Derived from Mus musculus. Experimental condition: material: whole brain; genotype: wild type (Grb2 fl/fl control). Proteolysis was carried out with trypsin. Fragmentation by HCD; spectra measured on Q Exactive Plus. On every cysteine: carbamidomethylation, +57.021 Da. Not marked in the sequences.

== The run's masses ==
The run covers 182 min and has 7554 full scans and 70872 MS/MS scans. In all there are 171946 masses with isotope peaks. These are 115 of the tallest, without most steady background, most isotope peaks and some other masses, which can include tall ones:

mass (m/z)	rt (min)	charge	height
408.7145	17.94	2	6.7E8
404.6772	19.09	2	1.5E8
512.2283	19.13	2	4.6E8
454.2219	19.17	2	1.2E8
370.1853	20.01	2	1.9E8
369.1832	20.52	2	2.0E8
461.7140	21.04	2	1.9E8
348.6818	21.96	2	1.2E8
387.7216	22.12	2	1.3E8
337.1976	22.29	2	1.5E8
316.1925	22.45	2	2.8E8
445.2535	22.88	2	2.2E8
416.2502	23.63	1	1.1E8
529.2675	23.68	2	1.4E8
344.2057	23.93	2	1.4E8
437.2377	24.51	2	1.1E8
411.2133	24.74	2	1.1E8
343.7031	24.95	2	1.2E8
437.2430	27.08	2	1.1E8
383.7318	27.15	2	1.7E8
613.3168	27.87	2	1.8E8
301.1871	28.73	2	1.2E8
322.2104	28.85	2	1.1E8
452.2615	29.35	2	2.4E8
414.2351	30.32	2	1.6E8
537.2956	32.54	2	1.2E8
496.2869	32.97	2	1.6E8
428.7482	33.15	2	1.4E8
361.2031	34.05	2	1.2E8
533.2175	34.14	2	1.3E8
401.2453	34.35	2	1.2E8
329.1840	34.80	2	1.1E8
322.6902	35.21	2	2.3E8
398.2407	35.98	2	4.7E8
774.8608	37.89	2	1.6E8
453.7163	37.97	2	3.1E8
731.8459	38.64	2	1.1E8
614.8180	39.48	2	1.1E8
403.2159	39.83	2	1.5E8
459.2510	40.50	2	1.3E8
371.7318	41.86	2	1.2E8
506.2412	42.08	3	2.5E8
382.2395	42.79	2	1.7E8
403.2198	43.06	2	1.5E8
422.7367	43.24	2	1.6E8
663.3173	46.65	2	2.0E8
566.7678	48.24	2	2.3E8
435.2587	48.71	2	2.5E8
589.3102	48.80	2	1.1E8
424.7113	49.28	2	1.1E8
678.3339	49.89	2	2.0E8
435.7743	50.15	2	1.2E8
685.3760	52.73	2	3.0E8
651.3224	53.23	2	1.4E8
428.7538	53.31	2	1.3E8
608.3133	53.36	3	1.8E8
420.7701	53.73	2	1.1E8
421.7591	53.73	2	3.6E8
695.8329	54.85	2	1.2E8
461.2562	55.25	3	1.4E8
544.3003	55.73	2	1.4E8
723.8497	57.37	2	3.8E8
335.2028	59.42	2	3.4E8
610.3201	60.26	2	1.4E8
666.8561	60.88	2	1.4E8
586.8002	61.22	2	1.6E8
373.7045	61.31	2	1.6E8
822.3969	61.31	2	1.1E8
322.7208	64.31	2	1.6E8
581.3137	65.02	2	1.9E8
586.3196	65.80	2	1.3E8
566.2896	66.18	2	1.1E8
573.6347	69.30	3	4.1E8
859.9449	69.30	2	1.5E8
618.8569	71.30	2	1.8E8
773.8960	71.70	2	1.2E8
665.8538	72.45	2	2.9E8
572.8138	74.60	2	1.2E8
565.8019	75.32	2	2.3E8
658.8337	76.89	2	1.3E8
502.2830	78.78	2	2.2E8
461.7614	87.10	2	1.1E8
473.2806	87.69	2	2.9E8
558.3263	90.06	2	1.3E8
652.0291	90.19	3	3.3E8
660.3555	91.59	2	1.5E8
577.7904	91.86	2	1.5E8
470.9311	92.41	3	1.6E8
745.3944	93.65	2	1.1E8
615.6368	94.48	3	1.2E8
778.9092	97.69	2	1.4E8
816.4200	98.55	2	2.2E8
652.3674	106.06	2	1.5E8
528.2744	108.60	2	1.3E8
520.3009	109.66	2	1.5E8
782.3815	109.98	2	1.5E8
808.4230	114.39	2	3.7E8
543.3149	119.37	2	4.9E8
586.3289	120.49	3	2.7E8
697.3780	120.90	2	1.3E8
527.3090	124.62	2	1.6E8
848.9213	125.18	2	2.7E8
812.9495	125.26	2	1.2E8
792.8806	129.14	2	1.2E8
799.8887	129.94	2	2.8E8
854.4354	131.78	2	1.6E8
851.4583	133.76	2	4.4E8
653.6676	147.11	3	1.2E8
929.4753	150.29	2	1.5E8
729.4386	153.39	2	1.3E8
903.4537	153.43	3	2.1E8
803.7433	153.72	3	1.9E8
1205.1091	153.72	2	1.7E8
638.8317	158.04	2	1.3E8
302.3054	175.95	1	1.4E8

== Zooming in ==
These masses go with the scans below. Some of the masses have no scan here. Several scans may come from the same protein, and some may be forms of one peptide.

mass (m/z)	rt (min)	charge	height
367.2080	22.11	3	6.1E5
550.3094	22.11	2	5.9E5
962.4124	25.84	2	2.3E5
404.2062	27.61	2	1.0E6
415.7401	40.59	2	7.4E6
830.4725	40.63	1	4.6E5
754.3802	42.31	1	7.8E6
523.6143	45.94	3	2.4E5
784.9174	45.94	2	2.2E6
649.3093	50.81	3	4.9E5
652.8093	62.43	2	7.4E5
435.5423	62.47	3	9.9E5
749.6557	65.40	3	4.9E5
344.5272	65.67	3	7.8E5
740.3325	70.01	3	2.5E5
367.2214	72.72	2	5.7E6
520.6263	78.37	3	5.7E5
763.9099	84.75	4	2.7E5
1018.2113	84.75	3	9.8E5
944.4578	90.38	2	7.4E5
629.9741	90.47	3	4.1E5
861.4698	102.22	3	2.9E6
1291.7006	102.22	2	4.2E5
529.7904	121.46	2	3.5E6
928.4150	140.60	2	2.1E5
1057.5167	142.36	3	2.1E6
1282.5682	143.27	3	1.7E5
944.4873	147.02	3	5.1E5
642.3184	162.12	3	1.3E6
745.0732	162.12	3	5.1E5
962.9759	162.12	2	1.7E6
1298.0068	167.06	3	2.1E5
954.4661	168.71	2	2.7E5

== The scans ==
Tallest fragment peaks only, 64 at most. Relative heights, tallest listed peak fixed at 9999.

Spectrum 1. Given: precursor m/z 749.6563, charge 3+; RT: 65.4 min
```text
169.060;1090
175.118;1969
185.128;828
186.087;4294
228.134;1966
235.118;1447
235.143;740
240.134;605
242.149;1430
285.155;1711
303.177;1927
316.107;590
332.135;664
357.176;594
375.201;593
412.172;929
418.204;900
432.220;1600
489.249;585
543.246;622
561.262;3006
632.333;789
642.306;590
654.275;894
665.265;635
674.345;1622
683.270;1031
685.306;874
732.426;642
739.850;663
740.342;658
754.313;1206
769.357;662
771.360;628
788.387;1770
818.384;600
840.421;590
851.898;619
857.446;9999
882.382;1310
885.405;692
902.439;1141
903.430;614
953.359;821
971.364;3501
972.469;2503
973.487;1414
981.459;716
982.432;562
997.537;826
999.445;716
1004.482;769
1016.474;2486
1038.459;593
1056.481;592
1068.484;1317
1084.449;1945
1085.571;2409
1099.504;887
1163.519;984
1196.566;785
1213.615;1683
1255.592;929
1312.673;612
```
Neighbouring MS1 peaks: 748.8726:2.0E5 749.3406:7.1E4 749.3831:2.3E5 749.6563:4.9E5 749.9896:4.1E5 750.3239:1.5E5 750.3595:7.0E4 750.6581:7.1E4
Ions assigned: y1 = 175.118; y2 = 303.177; y3 = 432.220; y4 = 561.262; y5 = 674.345; y6 = 788.387; y7 = 902.439; y8 = 1016.474; y9 = 1163.519; b2 = 235.118; b6 = 683.270; b7 = 754.313; b9 = 971.364; b10 = 1084.449; y4-H2O = 543.246; y6-NH3 = 771.360; y7-NH3 = 885.405; y8-NH3 = 999.445; y9-CH4SO = 1099.504; b3-H2O = 332.135; b6-H2O = 665.265; b9-H2O = 953.359; internal NIE = 357.176
Candidate: HPDFADACGLM(+15.99)NNNIEEQR
Conf.: very strong
Source protein: Dynamin-1-like protein (Dnm1l, Q8K1M6)

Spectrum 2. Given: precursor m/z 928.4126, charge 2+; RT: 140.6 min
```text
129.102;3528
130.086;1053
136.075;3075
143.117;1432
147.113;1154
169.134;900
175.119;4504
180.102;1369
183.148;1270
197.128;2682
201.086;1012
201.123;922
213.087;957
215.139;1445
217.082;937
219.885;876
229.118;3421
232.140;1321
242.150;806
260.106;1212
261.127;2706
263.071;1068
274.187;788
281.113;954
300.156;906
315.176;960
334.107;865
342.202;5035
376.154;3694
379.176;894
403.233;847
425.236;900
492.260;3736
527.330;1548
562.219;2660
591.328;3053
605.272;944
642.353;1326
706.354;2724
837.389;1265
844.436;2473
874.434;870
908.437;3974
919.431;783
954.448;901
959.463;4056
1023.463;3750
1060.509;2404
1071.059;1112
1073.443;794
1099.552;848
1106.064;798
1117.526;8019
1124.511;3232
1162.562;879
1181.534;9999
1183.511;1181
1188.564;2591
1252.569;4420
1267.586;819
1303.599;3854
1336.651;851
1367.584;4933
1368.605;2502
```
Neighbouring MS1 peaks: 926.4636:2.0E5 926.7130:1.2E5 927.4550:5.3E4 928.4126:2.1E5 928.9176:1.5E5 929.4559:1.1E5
Ions assigned: y1 = 175.119; y2 = 232.140; y3 = 379.176; y4 = 492.260; y5 = 591.328; y6 = 706.354; y7 = 837.389; y8 = 908.437; y9 = 1023.463; y10 = 1124.511; y11 = 1181.534; y12 = 1252.569; y13 = 1367.584; b2 = 229.118; b3 = 342.202; y3-CH4SO = 315.176; y5-CH4SO = 527.330; y6-CH4SO = 642.353; y8-CH4SO = 844.436; y9-CH4SO = 959.463; y10-CH4SO = 1060.509; y11-CH4SO = 1117.526; y12-CH4SO = 1188.564; y13-CH4SO = 1303.599; a2 = 201.123; internal TD = 217.082; internal LM(+15.99) = 261.127; internal M(+15.99)D = 263.071; internal M(+15.99)DA = 334.107; internal DLM(+15.99) = 376.154
Candidate: LDLM(+15.99)DAGTDAMDVLM(+15.99)GR
Conf.: very strong
Source protein: Dynamin-1-like protein (Dnm1l, Q8K1M6)

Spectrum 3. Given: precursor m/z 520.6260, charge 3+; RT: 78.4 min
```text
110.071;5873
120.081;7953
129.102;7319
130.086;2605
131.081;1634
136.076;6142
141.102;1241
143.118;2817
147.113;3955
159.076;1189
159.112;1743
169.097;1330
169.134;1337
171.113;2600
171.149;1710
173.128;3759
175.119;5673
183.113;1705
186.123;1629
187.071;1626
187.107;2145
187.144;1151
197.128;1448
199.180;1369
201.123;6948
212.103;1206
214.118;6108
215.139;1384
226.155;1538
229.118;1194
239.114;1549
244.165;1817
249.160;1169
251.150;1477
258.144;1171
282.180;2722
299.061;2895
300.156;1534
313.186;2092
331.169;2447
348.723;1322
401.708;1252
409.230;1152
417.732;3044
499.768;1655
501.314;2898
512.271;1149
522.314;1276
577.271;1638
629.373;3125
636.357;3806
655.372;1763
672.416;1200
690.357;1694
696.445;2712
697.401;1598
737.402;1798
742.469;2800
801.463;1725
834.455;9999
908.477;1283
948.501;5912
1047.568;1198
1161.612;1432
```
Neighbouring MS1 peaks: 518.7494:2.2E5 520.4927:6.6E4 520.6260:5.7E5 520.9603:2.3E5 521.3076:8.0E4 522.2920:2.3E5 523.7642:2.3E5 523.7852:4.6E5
Ions assigned: y3 = 409.230; y4 = 522.314; y5 = 636.357; y6 = 737.402; y7 = 834.455; y7++ = 417.732; y8 = 948.501; y9 = 1047.568; y10 = 1161.612; b2 = 201.123; b2-H2O = 183.113; b3-H2O = 282.180; a2 = 173.128; internal VVN = 313.186; H immonium = 110.071
Candidate: ISVVNVNPTNIRPH
Conf.: very strong
Source protein: Traf2 and NCK-interacting protein kinase (Tnik, P83510)

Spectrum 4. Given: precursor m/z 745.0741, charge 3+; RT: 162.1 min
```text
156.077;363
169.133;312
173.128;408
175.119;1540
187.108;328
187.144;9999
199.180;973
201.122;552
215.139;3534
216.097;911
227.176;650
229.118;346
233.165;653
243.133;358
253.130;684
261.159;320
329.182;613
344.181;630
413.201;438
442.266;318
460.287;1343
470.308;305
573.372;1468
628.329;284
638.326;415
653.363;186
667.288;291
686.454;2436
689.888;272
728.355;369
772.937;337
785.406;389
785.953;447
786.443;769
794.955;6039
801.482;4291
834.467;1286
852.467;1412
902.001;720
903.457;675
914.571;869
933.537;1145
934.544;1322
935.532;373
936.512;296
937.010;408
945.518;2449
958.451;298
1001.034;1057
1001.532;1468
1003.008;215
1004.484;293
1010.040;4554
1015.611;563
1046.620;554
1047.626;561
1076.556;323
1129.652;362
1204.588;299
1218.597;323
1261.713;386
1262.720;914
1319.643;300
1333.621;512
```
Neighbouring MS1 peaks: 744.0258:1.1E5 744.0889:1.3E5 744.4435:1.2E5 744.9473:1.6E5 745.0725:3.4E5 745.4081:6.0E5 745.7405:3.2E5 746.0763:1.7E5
Ions assigned: y1 = 175.119; y4 = 460.287; y5 = 573.372; y6 = 686.454; y7 = 801.482; y8 = 914.571; y9 = 1015.611; y10 = 1129.652; y16++ = 852.467; y17++ = 902.001; y18++ = 945.518; y19++ = 1010.040; b2 = 215.139; b3 = 344.181; b6 = 667.288; b12 = 1218.597; b13 = 1319.643; y18-H2O++ = 936.512; y18-NH3++ = 937.010; y19-H2O++ = 1001.034; y19-NH3++ = 1001.532; b4-H2O = 413.201; a2 = 187.144; internal SV = 187.108; internal IL-CO = 199.180; internal ID-CO = 201.122; internal NT = 216.097; internal IL = 227.176; internal ID = 229.118; internal LE = 243.133; internal LNT = 329.182; internal LNTI = 442.266
Candidate: TLESVDPLGGLNTIDILTAIR, carrying a sodium ion in place of a proton (+21.982 Da) at an undetermined site
Conf.: strong
Source protein: Dynamin-1-like protein (Dnm1l, Q8K1M6)

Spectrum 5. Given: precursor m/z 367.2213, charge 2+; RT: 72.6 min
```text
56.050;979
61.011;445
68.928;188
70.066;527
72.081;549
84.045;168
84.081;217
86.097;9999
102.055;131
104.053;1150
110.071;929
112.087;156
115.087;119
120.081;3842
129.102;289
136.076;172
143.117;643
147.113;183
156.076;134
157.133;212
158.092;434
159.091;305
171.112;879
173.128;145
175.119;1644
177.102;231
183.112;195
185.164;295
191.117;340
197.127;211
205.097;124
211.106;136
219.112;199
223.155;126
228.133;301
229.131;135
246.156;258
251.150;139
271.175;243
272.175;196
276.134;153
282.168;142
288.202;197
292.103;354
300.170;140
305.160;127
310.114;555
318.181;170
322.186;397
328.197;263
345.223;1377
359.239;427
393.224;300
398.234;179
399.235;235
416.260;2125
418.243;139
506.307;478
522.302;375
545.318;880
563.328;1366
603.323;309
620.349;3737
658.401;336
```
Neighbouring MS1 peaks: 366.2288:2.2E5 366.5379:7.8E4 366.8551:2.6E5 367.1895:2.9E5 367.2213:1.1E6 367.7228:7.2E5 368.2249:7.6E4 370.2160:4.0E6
Ions assigned: y1 = 175.119; y2 = 288.202; y3 = 345.223; y4 = 416.260; y5 = 563.328; y5++ = 282.168; y6 = 620.349; b2 = 171.112; b3 = 318.181; y1-NH3 = 158.092; y2-NH3 = 271.175; y3-NH3 = 328.197; y4-NH3 = 399.235; y6-NH3 = 603.323; b3-H2O = 300.170; a2 = 143.117; internal GF-CO = 177.102; internal FA-CO = 191.117; internal GF = 205.097; internal FA = 219.112; internal GFA = 276.134; L/I immonium = 86.097; R-NH3 immonium = 112.087; F immonium = 120.081
Candidate: LGFAGLR
Conf.: very strong
Source protein: Chronophin (Pdxp, P60487)

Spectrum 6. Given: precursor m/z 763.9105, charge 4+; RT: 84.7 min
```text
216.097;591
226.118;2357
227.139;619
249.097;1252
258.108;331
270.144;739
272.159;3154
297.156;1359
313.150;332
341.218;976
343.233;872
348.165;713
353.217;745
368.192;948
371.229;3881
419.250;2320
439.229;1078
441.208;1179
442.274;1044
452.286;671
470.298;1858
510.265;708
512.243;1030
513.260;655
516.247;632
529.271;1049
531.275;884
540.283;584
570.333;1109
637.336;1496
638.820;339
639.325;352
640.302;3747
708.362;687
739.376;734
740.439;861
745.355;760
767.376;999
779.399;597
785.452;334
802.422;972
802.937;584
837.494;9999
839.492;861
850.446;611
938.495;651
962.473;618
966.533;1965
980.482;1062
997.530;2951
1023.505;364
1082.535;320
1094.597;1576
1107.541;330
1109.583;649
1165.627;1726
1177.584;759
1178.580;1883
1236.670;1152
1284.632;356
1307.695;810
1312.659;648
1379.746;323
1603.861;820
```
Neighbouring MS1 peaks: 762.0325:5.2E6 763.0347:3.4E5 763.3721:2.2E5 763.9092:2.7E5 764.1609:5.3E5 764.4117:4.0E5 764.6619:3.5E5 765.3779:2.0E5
Ions assigned: y4 = 442.274; y5 = 570.333; y7 = 740.439; y8 = 837.494; y8++ = 419.250; y9 = 966.533; y10 = 1094.597; y11 = 1165.627; y12 = 1236.670; y13 = 1307.695; y16 = 1603.861; y16++ = 802.422; b3 = 272.159; b4 = 371.229; b5 = 470.298; b11 = 1109.583; b4-H2O = 353.217; b5-H2O = 452.286; a4 = 343.233; internal QS = 216.097; internal PQ = 226.118; internal QE = 258.108; internal PAT = 270.144; internal AQP = 297.156; internal PQS = 313.150; internal AQPA = 368.192; internal PQAAA = 439.229; internal PQSQ = 441.208; internal PQAAAA = 510.265; internal PQSQA = 512.243; internal PQSQAQ = 640.302
Candidate: TAVVVPQSQAQPATAPQAAAAQEPGIQAPVR
Conf.: strong
Source protein: a variant or close relative of AP2-associated protein kinase 1 (Aak1, Q3UHJ0)

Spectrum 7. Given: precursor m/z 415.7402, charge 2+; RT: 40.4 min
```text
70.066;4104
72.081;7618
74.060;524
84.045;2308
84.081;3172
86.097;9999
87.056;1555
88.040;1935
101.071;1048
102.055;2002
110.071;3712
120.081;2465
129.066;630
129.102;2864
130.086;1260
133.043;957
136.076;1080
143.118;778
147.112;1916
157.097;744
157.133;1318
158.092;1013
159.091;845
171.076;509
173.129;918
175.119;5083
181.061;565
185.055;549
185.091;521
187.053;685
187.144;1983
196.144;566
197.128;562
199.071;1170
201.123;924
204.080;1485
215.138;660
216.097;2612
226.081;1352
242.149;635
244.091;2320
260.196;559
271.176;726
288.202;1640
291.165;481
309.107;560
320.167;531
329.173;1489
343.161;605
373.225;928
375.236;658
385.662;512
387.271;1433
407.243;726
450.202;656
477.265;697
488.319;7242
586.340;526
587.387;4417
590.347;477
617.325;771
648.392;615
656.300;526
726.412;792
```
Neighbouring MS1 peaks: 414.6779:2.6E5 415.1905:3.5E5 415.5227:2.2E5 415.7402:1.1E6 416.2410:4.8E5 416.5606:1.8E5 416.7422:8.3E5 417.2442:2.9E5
Ions assigned: y1 = 175.119; y2 = 288.202; y3 = 387.271; y4 = 488.319; y5 = 587.387; b2 = 244.091; b3 = 343.161; y1-NH3 = 158.092; y2-NH3 = 271.176; b2-H2O = 226.081; a1 = 87.056; a2 = 216.097; internal VT-CO = 173.129; internal VT = 201.123; V immonium = 72.081; T immonium = 74.060; E-H2O immonium = 84.045; L/I immonium = 86.097; E immonium = 102.055
Candidate: NEVTVLR
Conf.: very strong
Source protein: CAP-Gly domain-containing linker protein 1 (Clip1, Q922J3)

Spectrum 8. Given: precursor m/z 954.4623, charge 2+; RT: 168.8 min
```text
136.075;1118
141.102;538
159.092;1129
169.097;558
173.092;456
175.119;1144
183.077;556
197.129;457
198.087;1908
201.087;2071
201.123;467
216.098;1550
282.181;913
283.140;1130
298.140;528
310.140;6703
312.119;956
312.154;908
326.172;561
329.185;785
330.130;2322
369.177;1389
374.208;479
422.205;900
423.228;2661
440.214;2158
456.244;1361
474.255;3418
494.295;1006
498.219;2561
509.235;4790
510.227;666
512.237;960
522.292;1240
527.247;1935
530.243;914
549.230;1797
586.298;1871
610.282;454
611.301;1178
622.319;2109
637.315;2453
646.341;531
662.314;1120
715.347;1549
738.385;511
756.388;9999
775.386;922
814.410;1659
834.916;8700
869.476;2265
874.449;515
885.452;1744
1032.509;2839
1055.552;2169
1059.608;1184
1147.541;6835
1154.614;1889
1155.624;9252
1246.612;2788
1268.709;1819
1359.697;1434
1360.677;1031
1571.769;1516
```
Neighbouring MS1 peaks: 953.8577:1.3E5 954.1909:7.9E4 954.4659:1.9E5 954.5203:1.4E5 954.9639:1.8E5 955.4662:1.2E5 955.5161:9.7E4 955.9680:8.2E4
Ions assigned: y1 = 175.119; y4 = 586.298; y5 = 715.347; y6 = 814.410; y7 = 885.452; y8 = 1032.509; y9 = 1147.541; y10 = 1246.612; y11 = 1359.697; y13 = 1571.769; y14++ = 834.916; b5 = 549.230; b6 = 662.314; internal PPD = 310.140; internal PDL = 326.172; internal PPDLV = 522.292; internal PPDLVD = 637.315; Y immonium = 136.075
Candidate: (-17.03)-QQPPDLVDFAVEYFTR
Conf.: very strong
Source protein: cAMP-dependent protein kinase type II-alpha regulatory subunit (Prkar2a, P12367)

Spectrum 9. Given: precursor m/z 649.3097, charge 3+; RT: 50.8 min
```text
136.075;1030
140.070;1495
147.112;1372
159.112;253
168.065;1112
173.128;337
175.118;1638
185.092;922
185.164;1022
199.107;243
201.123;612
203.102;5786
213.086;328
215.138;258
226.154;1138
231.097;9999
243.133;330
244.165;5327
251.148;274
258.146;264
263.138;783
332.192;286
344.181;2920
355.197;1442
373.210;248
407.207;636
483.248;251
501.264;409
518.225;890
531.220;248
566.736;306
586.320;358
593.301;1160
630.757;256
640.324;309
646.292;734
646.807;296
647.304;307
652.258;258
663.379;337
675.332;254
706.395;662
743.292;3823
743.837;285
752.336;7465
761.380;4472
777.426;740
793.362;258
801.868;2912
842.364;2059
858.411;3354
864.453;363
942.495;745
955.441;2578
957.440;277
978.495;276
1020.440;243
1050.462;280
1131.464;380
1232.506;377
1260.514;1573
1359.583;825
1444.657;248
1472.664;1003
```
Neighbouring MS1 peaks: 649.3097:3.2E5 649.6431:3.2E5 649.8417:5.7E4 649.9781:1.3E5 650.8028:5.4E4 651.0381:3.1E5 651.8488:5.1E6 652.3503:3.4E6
Ions assigned: y1 = 147.112; y2 = 244.165; y3 = 373.210; y4 = 501.264; y6 = 761.380; y11++ = 646.292; y13++ = 752.336; y14++ = 801.868; y15++ = 858.411; b2 = 231.097; b3 = 344.181; y2-H2O = 226.154; y3-H2O = 355.197; y5-NH3 = 647.304; y14-NH3++ = 793.362; b2-H2O = 213.086; a2 = 203.102; internal EI-CO = 215.138; internal EI = 243.133; internal PYQE = 518.225; Y immonium = 136.075
Candidate: TEIVPDRDGSDPYQEPK
Conf.: very strong
Source protein: Ethanolamine-phosphate cytidylyltransferase (Pcyt2, Q922E4)

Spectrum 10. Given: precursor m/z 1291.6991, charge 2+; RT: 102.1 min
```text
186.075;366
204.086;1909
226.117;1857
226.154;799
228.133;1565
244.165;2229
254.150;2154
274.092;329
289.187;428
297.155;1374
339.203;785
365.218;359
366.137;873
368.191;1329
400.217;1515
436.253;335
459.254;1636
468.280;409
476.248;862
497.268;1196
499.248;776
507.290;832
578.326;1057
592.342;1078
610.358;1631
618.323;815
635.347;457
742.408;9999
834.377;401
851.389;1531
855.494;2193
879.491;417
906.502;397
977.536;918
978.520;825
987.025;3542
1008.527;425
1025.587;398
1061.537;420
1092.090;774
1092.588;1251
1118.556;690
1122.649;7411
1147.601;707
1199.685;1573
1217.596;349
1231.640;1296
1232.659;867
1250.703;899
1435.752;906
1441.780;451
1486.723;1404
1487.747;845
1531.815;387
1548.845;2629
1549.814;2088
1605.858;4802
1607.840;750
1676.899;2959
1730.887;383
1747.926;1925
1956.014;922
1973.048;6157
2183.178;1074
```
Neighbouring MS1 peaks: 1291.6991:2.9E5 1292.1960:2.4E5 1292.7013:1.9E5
Ions assigned: y2 = 244.165; y4 = 459.254; y7 = 742.408; y8 = 855.494; y10 = 1025.587; y11 = 1122.649; y12 = 1250.703; y15 = 1548.845; y16 = 1605.858; y17 = 1676.899; y18 = 1747.926; y20 = 1973.048; y20++ = 987.025; y22 = 2183.178; y22++ = 1092.090; b4 = 400.217; b5 = 497.268; b6 = 610.358; b9 = 906.502; b10 = 977.536; y2-H2O = 226.154; y15-NH3 = 1531.815; y18-NH3 = 1730.887; y20-NH3 = 1956.014; y20-NH3++ = 978.520; y23-NH3++ = 1147.601; b3-H2O = 254.150; b6-H2O = 592.342; internal QP = 226.117; internal VQ = 228.133; internal PQA = 297.155; internal QPL = 339.203; internal PQAA = 368.191; internal QPLP = 436.253; internal PSVSQ = 499.248; internal PLPQA = 507.290; internal PLPQAA = 578.326; y22++ M+1 = 1092.588
Candidate: ATVQPLPQAAGPSNQPGLLPSVSQPK
Conf.: very strong
Source protein: AP2-associated protein kinase 1 (Aak1, Q3UHJ0)

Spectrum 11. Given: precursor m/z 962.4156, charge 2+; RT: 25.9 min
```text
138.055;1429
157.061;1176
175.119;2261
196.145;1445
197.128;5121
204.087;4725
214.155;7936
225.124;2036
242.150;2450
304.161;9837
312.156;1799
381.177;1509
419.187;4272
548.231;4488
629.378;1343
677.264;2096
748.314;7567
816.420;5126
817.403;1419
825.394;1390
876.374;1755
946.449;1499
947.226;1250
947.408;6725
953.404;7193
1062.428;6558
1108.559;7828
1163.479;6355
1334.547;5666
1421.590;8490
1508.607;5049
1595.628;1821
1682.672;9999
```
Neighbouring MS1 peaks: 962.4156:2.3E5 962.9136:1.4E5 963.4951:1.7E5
Ions assigned: y1 = 175.119; y2 = 304.161; y3 = 419.187; y4 = 548.231; y6 = 748.314; y7 = 876.374; y8 = 947.408; y9 = 1062.428; y10 = 1163.479; y12 = 1334.547; y13 = 1421.590; y14 = 1508.607; y15 = 1595.628; y16 = 1682.672; b2 = 242.150; b2-NH3 = 225.124; b3-NH3 = 312.156; a2 = 214.155; parent-H2O++ = 953.404
Candidate: QLSSSSGNTDAQAEEDER
Conf.: very strong
Source protein: CAP-Gly domain-containing linker protein 1 (Clip1, Q922J3)

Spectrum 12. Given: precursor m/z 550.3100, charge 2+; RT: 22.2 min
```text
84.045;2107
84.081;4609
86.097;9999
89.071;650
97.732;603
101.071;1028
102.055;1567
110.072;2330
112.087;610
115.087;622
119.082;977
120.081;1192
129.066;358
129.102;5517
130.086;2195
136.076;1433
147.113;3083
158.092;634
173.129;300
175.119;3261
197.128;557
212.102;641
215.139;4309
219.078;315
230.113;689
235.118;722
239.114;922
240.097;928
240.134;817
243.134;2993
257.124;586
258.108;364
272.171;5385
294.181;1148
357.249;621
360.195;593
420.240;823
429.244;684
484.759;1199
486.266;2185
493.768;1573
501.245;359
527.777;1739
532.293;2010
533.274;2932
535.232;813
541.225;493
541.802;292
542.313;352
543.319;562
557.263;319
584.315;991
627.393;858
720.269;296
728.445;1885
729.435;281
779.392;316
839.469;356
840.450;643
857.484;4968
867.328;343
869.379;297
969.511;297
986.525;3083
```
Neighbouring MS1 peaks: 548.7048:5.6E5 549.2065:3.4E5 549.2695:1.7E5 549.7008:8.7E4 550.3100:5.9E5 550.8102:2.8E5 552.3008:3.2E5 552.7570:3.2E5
Ions assigned: y1 = 147.113; y3 = 357.249; y5 = 627.393; y6 = 728.445; y7 = 857.484; y7++ = 429.244; y8 = 986.525; y8++ = 493.768; b2 = 243.134; y1-H2O = 129.102; y1-NH3 = 130.086; y7-H2O = 839.469; y7-NH3 = 840.450; y7-H2O++ = 420.240; y8-H2O++ = 484.759; a2 = 215.139; internal ETNR = 501.245; E-H2O immonium = 84.045; K-NH3 immonium = 84.081; L/I immonium = 86.097; E immonium = 102.055; R-NH3 immonium = 112.087
Candidate: IEETNRPLK
Conf.: very strong
Source protein: Traf2 and NCK-interacting protein kinase (Tnik, P83510)

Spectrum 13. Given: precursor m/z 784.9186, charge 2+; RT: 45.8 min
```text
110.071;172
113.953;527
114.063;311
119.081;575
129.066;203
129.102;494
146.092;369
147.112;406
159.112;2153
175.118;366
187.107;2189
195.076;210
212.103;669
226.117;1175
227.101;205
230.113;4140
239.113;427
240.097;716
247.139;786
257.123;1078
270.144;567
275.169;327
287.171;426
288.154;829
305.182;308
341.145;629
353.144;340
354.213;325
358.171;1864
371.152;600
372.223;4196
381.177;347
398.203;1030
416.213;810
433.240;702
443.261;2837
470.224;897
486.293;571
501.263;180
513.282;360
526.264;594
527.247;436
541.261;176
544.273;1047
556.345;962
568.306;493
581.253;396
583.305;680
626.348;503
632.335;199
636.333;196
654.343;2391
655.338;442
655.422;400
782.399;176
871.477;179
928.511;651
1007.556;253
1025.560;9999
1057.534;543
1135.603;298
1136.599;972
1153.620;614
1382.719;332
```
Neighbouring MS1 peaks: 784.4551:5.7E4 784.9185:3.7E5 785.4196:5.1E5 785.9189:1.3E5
Ions assigned: y1 = 147.112; y2 = 275.169; y3 = 372.223; y4 = 443.261; y5 = 556.345; y6 = 655.422; y8 = 871.477; y9 = 928.511; y10 = 1025.560; y10++ = 513.282; y11 = 1153.620; y13 = 1382.719; b2 = 187.107; b3 = 288.154; b4 = 416.213; b5 = 544.273; y1-H2O = 129.102; y3-H2O = 354.213; y10-H2O = 1007.556; y11-H2O = 1135.603; y11-NH3 = 1136.599; y11-H2O++ = 568.306; y12-H2O++ = 632.335; b3-H2O = 270.144; b4-H2O = 398.203; b5-H2O = 526.264; b5-NH3 = 527.247; a2 = 159.112; internal TQ-H2O = 212.103; internal QP = 226.117; internal TQ = 230.113; internal QQ = 257.123; internal TQQ = 358.171; internal PGSE = 371.152; internal PGSEV = 470.224; internal PGSEVI = 583.305
Candidate: SVTQQPGSEVIAPQK
Conf.: very strong
Source protein: Valine--tRNA ligase (Vars1, Q9Z1Q9)

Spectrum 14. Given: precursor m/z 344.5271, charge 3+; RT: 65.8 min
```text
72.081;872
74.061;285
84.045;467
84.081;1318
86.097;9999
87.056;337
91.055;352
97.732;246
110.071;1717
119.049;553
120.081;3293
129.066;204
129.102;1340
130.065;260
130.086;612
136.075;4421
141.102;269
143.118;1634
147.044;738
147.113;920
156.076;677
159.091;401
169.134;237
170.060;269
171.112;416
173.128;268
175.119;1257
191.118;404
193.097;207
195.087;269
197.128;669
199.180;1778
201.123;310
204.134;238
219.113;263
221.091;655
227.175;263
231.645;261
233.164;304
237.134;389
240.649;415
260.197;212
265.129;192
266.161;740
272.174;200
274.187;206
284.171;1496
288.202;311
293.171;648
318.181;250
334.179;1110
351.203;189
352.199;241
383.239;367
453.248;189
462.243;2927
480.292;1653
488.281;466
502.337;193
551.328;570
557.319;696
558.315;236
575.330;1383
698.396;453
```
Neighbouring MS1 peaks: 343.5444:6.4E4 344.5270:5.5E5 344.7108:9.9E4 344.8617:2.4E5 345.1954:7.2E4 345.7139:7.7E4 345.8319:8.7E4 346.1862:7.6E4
Ions assigned: y1 = 147.113; y1++ = 74.061; y2 = 284.171; y3 = 383.239; y4 = 480.292; y4++ = 240.649; y5 = 551.328; y6 = 698.396; b2 = 221.091; b3 = 334.179; y1-H2O = 129.102; y1-NH3 = 130.086; y2-H2O = 266.161; a2 = 193.097; internal GL-CO = 143.118; internal PV-CO = 169.134; internal GL = 171.112; internal FA-CO = 191.118; internal PV = 197.128; internal FA = 219.113; internal VH = 237.134; internal GLF = 318.181; V immonium = 72.081; K-NH3 immonium = 84.081; L/I immonium = 86.097; H immonium = 110.071; F immonium = 120.081; Y immonium = 136.075
Candidate: YGLFAPVHK
Conf.: very strong
Source protein: CAP-Gly domain-containing linker protein 1 (Clip1, Q922J3)

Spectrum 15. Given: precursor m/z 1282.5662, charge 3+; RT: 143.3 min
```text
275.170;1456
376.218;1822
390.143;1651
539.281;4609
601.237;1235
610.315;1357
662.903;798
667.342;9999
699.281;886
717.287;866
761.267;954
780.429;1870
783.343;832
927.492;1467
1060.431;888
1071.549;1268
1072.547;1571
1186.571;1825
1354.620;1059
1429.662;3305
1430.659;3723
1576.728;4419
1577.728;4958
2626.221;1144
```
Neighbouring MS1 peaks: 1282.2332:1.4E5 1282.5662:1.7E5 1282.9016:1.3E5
Ions assigned: y3 = 275.170; y4 = 376.218; y5 = 539.281; y6 = 610.315; y7 = 667.342; y8 = 780.429; y9 = 927.492; y11 = 1071.549; y12 = 1186.571; y14 = 1429.662; y15 = 1576.728; b3 = 390.143; b6 = 717.287; b6-H2O = 699.281; y11 M+1 = 1072.547; y14 M+1 = 1430.659; y15 M+1 = 1577.728
Candidate: NM(+15.99)QPTESADSLVEYGEGDQSIFNEDGSFIGAYTGAK at M+2
Conf.: strong
Source protein: Neural cell adhesion molecule L1-like protein (Chl1, P70232)

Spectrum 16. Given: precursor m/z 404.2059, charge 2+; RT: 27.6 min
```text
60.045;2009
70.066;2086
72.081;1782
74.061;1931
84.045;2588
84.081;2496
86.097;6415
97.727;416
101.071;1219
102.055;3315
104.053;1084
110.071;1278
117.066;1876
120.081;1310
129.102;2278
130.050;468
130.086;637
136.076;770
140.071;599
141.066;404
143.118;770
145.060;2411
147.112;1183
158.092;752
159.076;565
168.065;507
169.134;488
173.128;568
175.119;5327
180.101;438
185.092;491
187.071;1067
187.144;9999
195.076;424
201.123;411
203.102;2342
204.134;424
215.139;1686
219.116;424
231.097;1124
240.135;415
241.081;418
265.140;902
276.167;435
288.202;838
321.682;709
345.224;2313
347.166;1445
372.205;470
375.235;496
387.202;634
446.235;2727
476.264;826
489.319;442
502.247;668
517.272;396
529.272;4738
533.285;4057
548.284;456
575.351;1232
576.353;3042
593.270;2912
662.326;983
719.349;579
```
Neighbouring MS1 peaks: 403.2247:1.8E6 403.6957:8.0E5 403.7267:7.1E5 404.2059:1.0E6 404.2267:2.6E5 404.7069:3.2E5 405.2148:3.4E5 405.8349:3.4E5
Ions assigned: y1 = 175.119; y3 = 347.166; y4 = 446.235; y5 = 593.270; b2 = 215.139; y1-NH3 = 158.092; y5-CH4SO = 529.272; a1 = 74.061; a2 = 187.144; parent-CH4SO++ = 372.205; V immonium = 72.081; L/I immonium = 86.097; M immonium = 104.053
Candidate: TLM(+15.99)VGDR
Conf.: very strong
Source protein: Chronophin (Pdxp, P60487)

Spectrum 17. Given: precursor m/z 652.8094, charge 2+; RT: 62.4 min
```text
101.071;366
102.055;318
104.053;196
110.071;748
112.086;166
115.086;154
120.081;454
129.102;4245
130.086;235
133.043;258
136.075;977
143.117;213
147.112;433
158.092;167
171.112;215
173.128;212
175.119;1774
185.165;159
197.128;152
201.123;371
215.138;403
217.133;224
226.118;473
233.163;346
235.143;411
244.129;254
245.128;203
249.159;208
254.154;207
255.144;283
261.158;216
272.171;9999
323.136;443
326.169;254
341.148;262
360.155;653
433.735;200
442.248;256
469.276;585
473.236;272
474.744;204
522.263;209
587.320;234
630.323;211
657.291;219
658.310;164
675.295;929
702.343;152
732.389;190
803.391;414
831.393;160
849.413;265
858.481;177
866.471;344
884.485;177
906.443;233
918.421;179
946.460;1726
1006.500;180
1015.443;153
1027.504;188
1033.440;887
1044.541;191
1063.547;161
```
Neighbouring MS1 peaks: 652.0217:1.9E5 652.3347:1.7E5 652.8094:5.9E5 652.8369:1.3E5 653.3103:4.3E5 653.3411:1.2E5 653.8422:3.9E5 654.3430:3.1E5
Ions assigned: y1 = 175.119; y2 = 272.171; y5 = 587.320; y6 = 702.343; y7 = 849.413; y8 = 946.460; b7 = 831.393; b8 = 918.421; b9 = 1033.440; y1-NH3 = 158.092; y2-NH3 = 255.144; b3-H2O = 341.148; b9-H2O = 1015.443; a7 = 803.391; internal LS-CO = 173.128; internal LS = 201.123; internal PF-CO = 217.133; internal DK = 244.129; internal PF = 245.128; internal PFD = 360.155; internal PFDL = 473.236; internal PFDLSD = 675.295; R-NH3 immonium = 112.086; F immonium = 120.081
Candidate: DDKPFDLSDPR
Conf.: very strong
Source protein: Neural cell adhesion molecule L1-like protein (Chl1, P70232)

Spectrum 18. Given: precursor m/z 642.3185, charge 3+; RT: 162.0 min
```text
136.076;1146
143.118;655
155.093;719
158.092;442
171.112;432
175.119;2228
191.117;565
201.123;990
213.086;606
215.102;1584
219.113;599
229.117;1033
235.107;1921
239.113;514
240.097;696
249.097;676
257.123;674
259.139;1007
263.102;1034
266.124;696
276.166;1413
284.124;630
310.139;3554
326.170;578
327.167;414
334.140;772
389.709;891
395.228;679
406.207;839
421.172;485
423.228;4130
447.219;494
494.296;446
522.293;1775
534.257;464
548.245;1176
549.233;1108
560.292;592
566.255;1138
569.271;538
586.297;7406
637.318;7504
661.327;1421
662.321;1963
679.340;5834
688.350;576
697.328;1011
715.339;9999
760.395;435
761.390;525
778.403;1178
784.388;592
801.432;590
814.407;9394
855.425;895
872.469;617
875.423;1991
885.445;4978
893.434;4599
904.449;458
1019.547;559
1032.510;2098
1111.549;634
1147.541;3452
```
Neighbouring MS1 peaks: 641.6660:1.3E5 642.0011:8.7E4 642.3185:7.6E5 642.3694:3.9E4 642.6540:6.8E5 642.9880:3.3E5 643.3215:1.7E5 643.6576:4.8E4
Relative to scan 8, this peptide measures about 17.02 Da heavier. Recurring here: that scan's y1, y4, y5, y6, y7, y8 and y9. Shifted by that mass: that scan's b5 to 566.255, b6 to 679.340.
Ions assigned: y1 = 175.119; y2 = 276.166; y4 = 586.297; y5 = 715.339; y6 = 814.407; y7 = 885.445; y8 = 1032.510; y9 = 1147.541; b2 = 257.123; b5 = 566.255; b6 = 679.340; b7 = 778.403; b8 = 893.434; b10 = 1111.549; y1-NH3 = 158.092; y2-NH3 = 259.139; y3-NH3 = 406.207; y4-NH3 = 569.271; y5-H2O = 697.328; b2-H2O = 239.113; b2-NH3 = 240.097; b5-H2O = 548.245; b5-NH3 = 549.233; b6-H2O = 661.327; b7-H2O = 760.395; b8-H2O = 875.423; internal AV-CO = 143.118; internal AV = 171.112; internal FA-CO = 191.117; internal DL-CO = 201.123; internal PD = 213.086; internal VD = 215.102; internal FA = 219.113; internal DL = 229.117; internal DF-CO = 235.107; internal DF = 263.102; internal PPD = 310.139; internal PDL = 326.170; internal DFA = 334.140; internal PPDLV = 522.293; internal PPDLVD = 637.318; Y immonium = 136.076
Candidate: QQPPDLVDFAVEYFTR
Conf.: very strong
Source protein: cAMP-dependent protein kinase type II-alpha regulatory subunit (Prkar2a, P12367)

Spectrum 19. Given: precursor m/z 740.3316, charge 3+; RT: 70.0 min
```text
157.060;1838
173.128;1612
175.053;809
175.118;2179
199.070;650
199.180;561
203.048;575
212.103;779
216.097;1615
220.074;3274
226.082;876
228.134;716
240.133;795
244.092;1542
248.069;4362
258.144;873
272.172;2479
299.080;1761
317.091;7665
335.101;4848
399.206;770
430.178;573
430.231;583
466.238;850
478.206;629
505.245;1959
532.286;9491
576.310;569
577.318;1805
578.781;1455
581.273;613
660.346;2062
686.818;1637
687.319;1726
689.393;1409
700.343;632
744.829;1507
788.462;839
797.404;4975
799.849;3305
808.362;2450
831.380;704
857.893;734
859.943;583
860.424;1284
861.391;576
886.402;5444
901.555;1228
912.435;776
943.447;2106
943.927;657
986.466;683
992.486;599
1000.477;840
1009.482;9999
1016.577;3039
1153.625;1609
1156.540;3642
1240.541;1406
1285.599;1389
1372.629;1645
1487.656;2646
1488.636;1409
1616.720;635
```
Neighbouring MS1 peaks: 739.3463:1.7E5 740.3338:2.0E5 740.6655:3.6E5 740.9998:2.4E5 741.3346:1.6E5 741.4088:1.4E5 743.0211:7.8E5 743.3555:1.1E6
Ions assigned: y1 = 175.118; y2 = 272.172; y4 = 532.286; y5 = 660.346; y6 = 797.404; y6++ = 399.206; y7 = 912.435; y8 = 1009.482; y8++ = 505.245; y9 = 1156.540; y9++ = 578.781; y10 = 1285.599; y11 = 1372.629; y11++ = 686.818; y12 = 1487.656; y13++ = 808.362; y14++ = 857.893; y15++ = 886.402; y17++ = 986.466; b2 = 248.069; b3 = 335.101; y13-NH3++ = 799.849; b3-H2O = 317.091; b4-H2O = 430.178; a2 = 220.074; internal QD-CO = 216.097; internal VQ = 228.134; internal SIG-H2O = 240.133; internal QD = 244.092; internal SIG = 258.144; internal PDHQ = 478.206; y11++ M+1 = 687.319
Candidate: CSSIGVQDSEFPDHQPYPR
Conf.: very strong
Source protein: Disks large-associated protein 2 (Dlgap2, Q8BJ42)

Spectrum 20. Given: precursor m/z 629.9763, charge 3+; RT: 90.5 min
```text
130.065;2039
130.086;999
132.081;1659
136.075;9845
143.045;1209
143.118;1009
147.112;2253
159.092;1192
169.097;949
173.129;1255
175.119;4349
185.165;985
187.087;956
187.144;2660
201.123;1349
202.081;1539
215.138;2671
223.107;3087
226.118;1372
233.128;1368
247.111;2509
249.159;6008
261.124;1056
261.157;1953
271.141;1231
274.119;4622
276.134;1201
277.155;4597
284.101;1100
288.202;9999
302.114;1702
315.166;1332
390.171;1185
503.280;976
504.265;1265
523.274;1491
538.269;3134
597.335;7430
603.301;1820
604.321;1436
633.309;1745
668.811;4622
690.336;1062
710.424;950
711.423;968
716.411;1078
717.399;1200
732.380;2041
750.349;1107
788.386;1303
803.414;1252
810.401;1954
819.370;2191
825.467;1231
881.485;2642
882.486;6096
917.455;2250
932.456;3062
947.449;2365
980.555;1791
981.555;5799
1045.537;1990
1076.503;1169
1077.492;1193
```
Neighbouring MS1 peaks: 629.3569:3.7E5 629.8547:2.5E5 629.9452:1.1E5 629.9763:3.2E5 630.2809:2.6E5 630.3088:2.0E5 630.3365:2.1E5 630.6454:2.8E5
Ions assigned: y1 = 147.112; y4 = 504.265; y5 = 633.309; y6 = 732.380; y7 = 803.414; y8 = 917.455; b2 = 276.134; y1-NH3 = 130.086
Candidate: FQNPQAEGVNAVEDEIK
Conf.: strong
Source protein: AP2-associated protein kinase 1 (Aak1, Q3UHJ0)

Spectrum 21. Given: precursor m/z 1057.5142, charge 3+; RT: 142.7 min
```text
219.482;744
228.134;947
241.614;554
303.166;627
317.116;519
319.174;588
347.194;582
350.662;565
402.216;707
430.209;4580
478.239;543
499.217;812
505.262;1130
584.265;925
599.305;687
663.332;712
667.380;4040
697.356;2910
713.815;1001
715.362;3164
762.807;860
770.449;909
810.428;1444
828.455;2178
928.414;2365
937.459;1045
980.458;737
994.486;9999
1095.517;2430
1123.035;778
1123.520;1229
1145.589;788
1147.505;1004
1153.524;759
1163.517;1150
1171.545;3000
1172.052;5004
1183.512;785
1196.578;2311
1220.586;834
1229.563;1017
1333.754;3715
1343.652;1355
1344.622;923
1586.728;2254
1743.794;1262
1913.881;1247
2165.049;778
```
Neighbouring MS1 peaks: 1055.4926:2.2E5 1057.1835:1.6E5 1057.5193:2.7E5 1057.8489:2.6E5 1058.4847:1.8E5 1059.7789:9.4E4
Ions assigned: y3 = 347.194; y5 = 505.262; y7 = 663.332; y10 = 994.486; y12 = 1196.578; y13 = 1343.652; y16 = 1586.728; y19 = 1913.881; y22++ = 1123.520; y23++ = 1172.052; b3 = 228.134; b8 = 715.362; b9 = 828.455; b7-H2O = 584.265; b8-H2O = 697.356; b9-H2O = 810.428; internal PGFQ = 430.209
Candidate: LGGSAESLIPGFQPTQ(+0.98)GDAFTTPSFSAGTAEK
Conf.: weak
Runners-up: LGGSAESLIPGFQPTQGDAFTTPSFSAGTAEK at M+1 - very weak; LGGSAESLIPGFQ(+0.98)PTQGDAFTTPSFSAGTAEK - very weak
Source protein: AP2-associated protein kinase 1 (Aak1, Q3UHJ0)

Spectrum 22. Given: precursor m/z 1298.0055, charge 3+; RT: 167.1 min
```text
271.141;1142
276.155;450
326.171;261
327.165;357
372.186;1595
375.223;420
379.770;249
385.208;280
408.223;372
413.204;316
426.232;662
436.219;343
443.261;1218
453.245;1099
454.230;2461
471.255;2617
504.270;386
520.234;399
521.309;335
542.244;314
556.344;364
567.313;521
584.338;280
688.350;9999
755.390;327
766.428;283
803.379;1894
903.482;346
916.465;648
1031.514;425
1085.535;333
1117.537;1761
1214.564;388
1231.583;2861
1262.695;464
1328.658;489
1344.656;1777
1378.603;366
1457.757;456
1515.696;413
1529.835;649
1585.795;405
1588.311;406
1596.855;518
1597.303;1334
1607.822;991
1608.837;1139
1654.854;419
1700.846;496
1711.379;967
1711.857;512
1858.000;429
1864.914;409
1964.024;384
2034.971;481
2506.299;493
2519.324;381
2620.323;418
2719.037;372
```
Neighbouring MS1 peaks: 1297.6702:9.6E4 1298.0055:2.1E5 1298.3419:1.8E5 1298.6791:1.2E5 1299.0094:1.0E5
Ions assigned: y2 = 276.155; y3 = 375.223; y4 = 504.270; y6 = 688.350; y7 = 803.379; y8 = 916.465; y10 = 1117.537; y11 = 1231.583; y12 = 1344.656; y13 = 1457.757; y14 = 1585.795; y15 = 1700.846; y24++ = 1328.658; y29++ = 1597.303; y30++ = 1654.854; y31++ = 1711.379; b4 = 372.186; b5 = 471.255; b6 = 584.338; b15 = 1529.835; y11-NH3 = 1214.564; y29-H2O++ = 1588.311; b5-H2O = 453.245; b5-NH3 = 454.230; b6-NH3 = 567.313; b35-NH3++ = 1864.914; a5 = 443.261; a6 = 556.344; internal GNV = 271.141; internal IDP = 326.171; internal LDPS = 413.204; internal PSEVE = 542.244
Candidate: SLGNVIDPLDVIHGVSLQ(+0.98)GLYDQLLNSNLDPSEVEK
Conf.: weak
Runners-up: SLGNVIDPLDVIHGVSLQGLYDQ(+0.98)LLNSNLDPSEVEK - very weak
Source protein: Valine--tRNA ligase (Vars1, Q9Z1Q9), if the peptide is right

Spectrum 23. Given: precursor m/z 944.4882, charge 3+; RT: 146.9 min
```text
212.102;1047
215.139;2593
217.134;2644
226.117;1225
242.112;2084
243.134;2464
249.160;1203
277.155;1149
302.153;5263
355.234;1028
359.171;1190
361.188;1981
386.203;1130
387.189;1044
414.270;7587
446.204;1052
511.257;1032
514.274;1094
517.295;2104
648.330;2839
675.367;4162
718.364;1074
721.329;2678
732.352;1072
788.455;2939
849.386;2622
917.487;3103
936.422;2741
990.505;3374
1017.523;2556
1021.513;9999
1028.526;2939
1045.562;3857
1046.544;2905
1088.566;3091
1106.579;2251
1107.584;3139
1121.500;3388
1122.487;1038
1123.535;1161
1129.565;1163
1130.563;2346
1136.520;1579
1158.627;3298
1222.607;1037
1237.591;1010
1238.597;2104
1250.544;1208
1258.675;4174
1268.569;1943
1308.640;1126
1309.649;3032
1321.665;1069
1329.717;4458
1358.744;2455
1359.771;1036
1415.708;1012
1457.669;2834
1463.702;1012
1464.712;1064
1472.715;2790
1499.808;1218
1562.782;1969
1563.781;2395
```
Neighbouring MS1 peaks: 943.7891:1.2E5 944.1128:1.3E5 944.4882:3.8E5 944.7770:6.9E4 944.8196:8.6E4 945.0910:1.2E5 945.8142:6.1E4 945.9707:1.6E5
Ions assigned: y4 = 517.295; y6 = 675.367; y7 = 788.455; y8 = 917.487; y9 = 1045.562; y10 = 1158.627; y12 = 1358.744; y19++ = 1046.544; b2 = 243.134; b14 = 1472.715; y3-H2O = 386.203; y3-NH3 = 387.189; y9-NH3 = 1028.526; y9-H2O++ = 514.274; a2 = 215.139; internal LLQ = 355.234
Candidate: LESSKPPGDVDM(+15.99)SLSLLQEISALQEK at M+1
Conf.: strong
Source protein: CAP-Gly domain-containing linker protein 1 (Clip1, Q922J3)

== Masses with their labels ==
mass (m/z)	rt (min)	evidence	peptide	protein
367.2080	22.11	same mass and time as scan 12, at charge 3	IEETNRPLK	Tnik
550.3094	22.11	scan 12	IEETNRPLK	Tnik
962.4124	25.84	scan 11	QLSSSSGNTDAQAEEDER	Clip1
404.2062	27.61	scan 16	TLM(+15.99)VGDR	Pdxp
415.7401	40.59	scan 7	NEVTVLR	Clip1
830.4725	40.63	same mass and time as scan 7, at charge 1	NEVTVLR	Clip1
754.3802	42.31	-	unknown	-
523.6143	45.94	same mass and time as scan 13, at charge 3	SVTQQPGSEVIAPQK	Vars1
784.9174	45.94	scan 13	SVTQQPGSEVIAPQK	Vars1
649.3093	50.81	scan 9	TEIVPDRDGSDPYQEPK	Pcyt2
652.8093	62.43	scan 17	DDKPFDLSDPR	Chl1
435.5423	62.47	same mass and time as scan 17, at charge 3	DDKPFDLSDPR	Chl1
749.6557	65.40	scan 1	HPDFADACGLM(+15.99)NNNIEEQR	Dnm1l
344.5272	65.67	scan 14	YGLFAPVHK	Clip1
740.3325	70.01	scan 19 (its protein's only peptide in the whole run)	CSSIGVQDSEFPDHQPYPR	Dlgap2 (rests on one peptide)
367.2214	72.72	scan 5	LGFAGLR	Pdxp
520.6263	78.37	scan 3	ISVVNVNPTNIRPH	Tnik
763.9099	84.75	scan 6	TAVVVPQSQAQPATAPQAAAAQEPGIQAPVR	a variant or close relative of Aak1
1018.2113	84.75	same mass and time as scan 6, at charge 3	TAVVVPQSQAQPATAPQAAAAQEPGIQAPVR	a variant or close relative of Aak1
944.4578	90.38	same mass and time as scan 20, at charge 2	FQNPQAEGVNAVEDEIK	Aak1
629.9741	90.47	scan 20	FQNPQAEGVNAVEDEIK	Aak1
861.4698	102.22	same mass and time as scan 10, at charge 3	ATVQPLPQAAGPSNQPGLLPSVSQPK	Aak1
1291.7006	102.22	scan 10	ATVQPLPQAAGPSNQPGLLPSVSQPK	Aak1
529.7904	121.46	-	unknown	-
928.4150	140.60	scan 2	LDLM(+15.99)DAGTDAMDVLM(+15.99)GR	Dnm1l
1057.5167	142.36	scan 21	LGGSAESLIPGFQPTQ(+0.98)GDAFTTPSFSAGTAEK (modification uncertain)	Aak1
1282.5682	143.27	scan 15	NM(+15.99)QPTESADSLVEYGEGDQSIFNEDGSFIGAYTGAK at M+2	Chl1
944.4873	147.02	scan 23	LESSKPPGDVDM(+15.99)SLSLLQEISALQEK at M+1	Clip1
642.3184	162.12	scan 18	QQPPDLVDFAVEYFTR	Prkar2a
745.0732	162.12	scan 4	TLESVDPLGGLNTIDILTAIR and a sodium ion in place of a proton (+21.982 Da), position not fixed by the fragments	Dnm1l
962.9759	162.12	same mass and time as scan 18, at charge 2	QQPPDLVDFAVEYFTR	Prkar2a
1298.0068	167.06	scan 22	SLGNVIDPLDVIHGVSLQ(+0.98)GLYDQLLNSNLDPSEVEK (only a guess)	Vars1, if the peptide is right
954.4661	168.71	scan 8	(-17.03)-QQPPDLVDFAVEYFTR	Prkar2a

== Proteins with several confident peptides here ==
- Scans 1, 2 and 4: 3 peptides of Dynamin-1-like protein (Dnm1l, Q8K1M6). These scans cover residues 217-233, 377-397 and 498-516 of its 736 residues.
- Scans 3 and 12: 2 peptides of Traf2 and NCK-interacting protein kinase (Tnik, P83510). These scans cover residues 779-787 and 983-996 of its 1323 residues.
- Scans 5 and 16: 2 peptides of Chronophin (Pdxp, P60487). These scans cover residues 75-81 and 229-235 of its 292 residues.
- Scans 6, 10, 20 and 21: 4 peptides of AP2-associated protein kinase 1 (Aak1, Q3UHJ0) or of its close relatives.
- Scans 7, 11, 14 and 23: 4 peptides of CAP-Gly domain-containing linker protein 1 (Clip1, Q922J3). These scans cover residues 268-276, 486-511, 1207-1213 and 1253-1270 of its 1391 residues.
- Scans 15 and 17: 2 peptides of Neural cell adhesion molecule L1-like protein (Chl1, P70232). These scans cover residues 72-82 and 1155-1190 of its 1209 residues.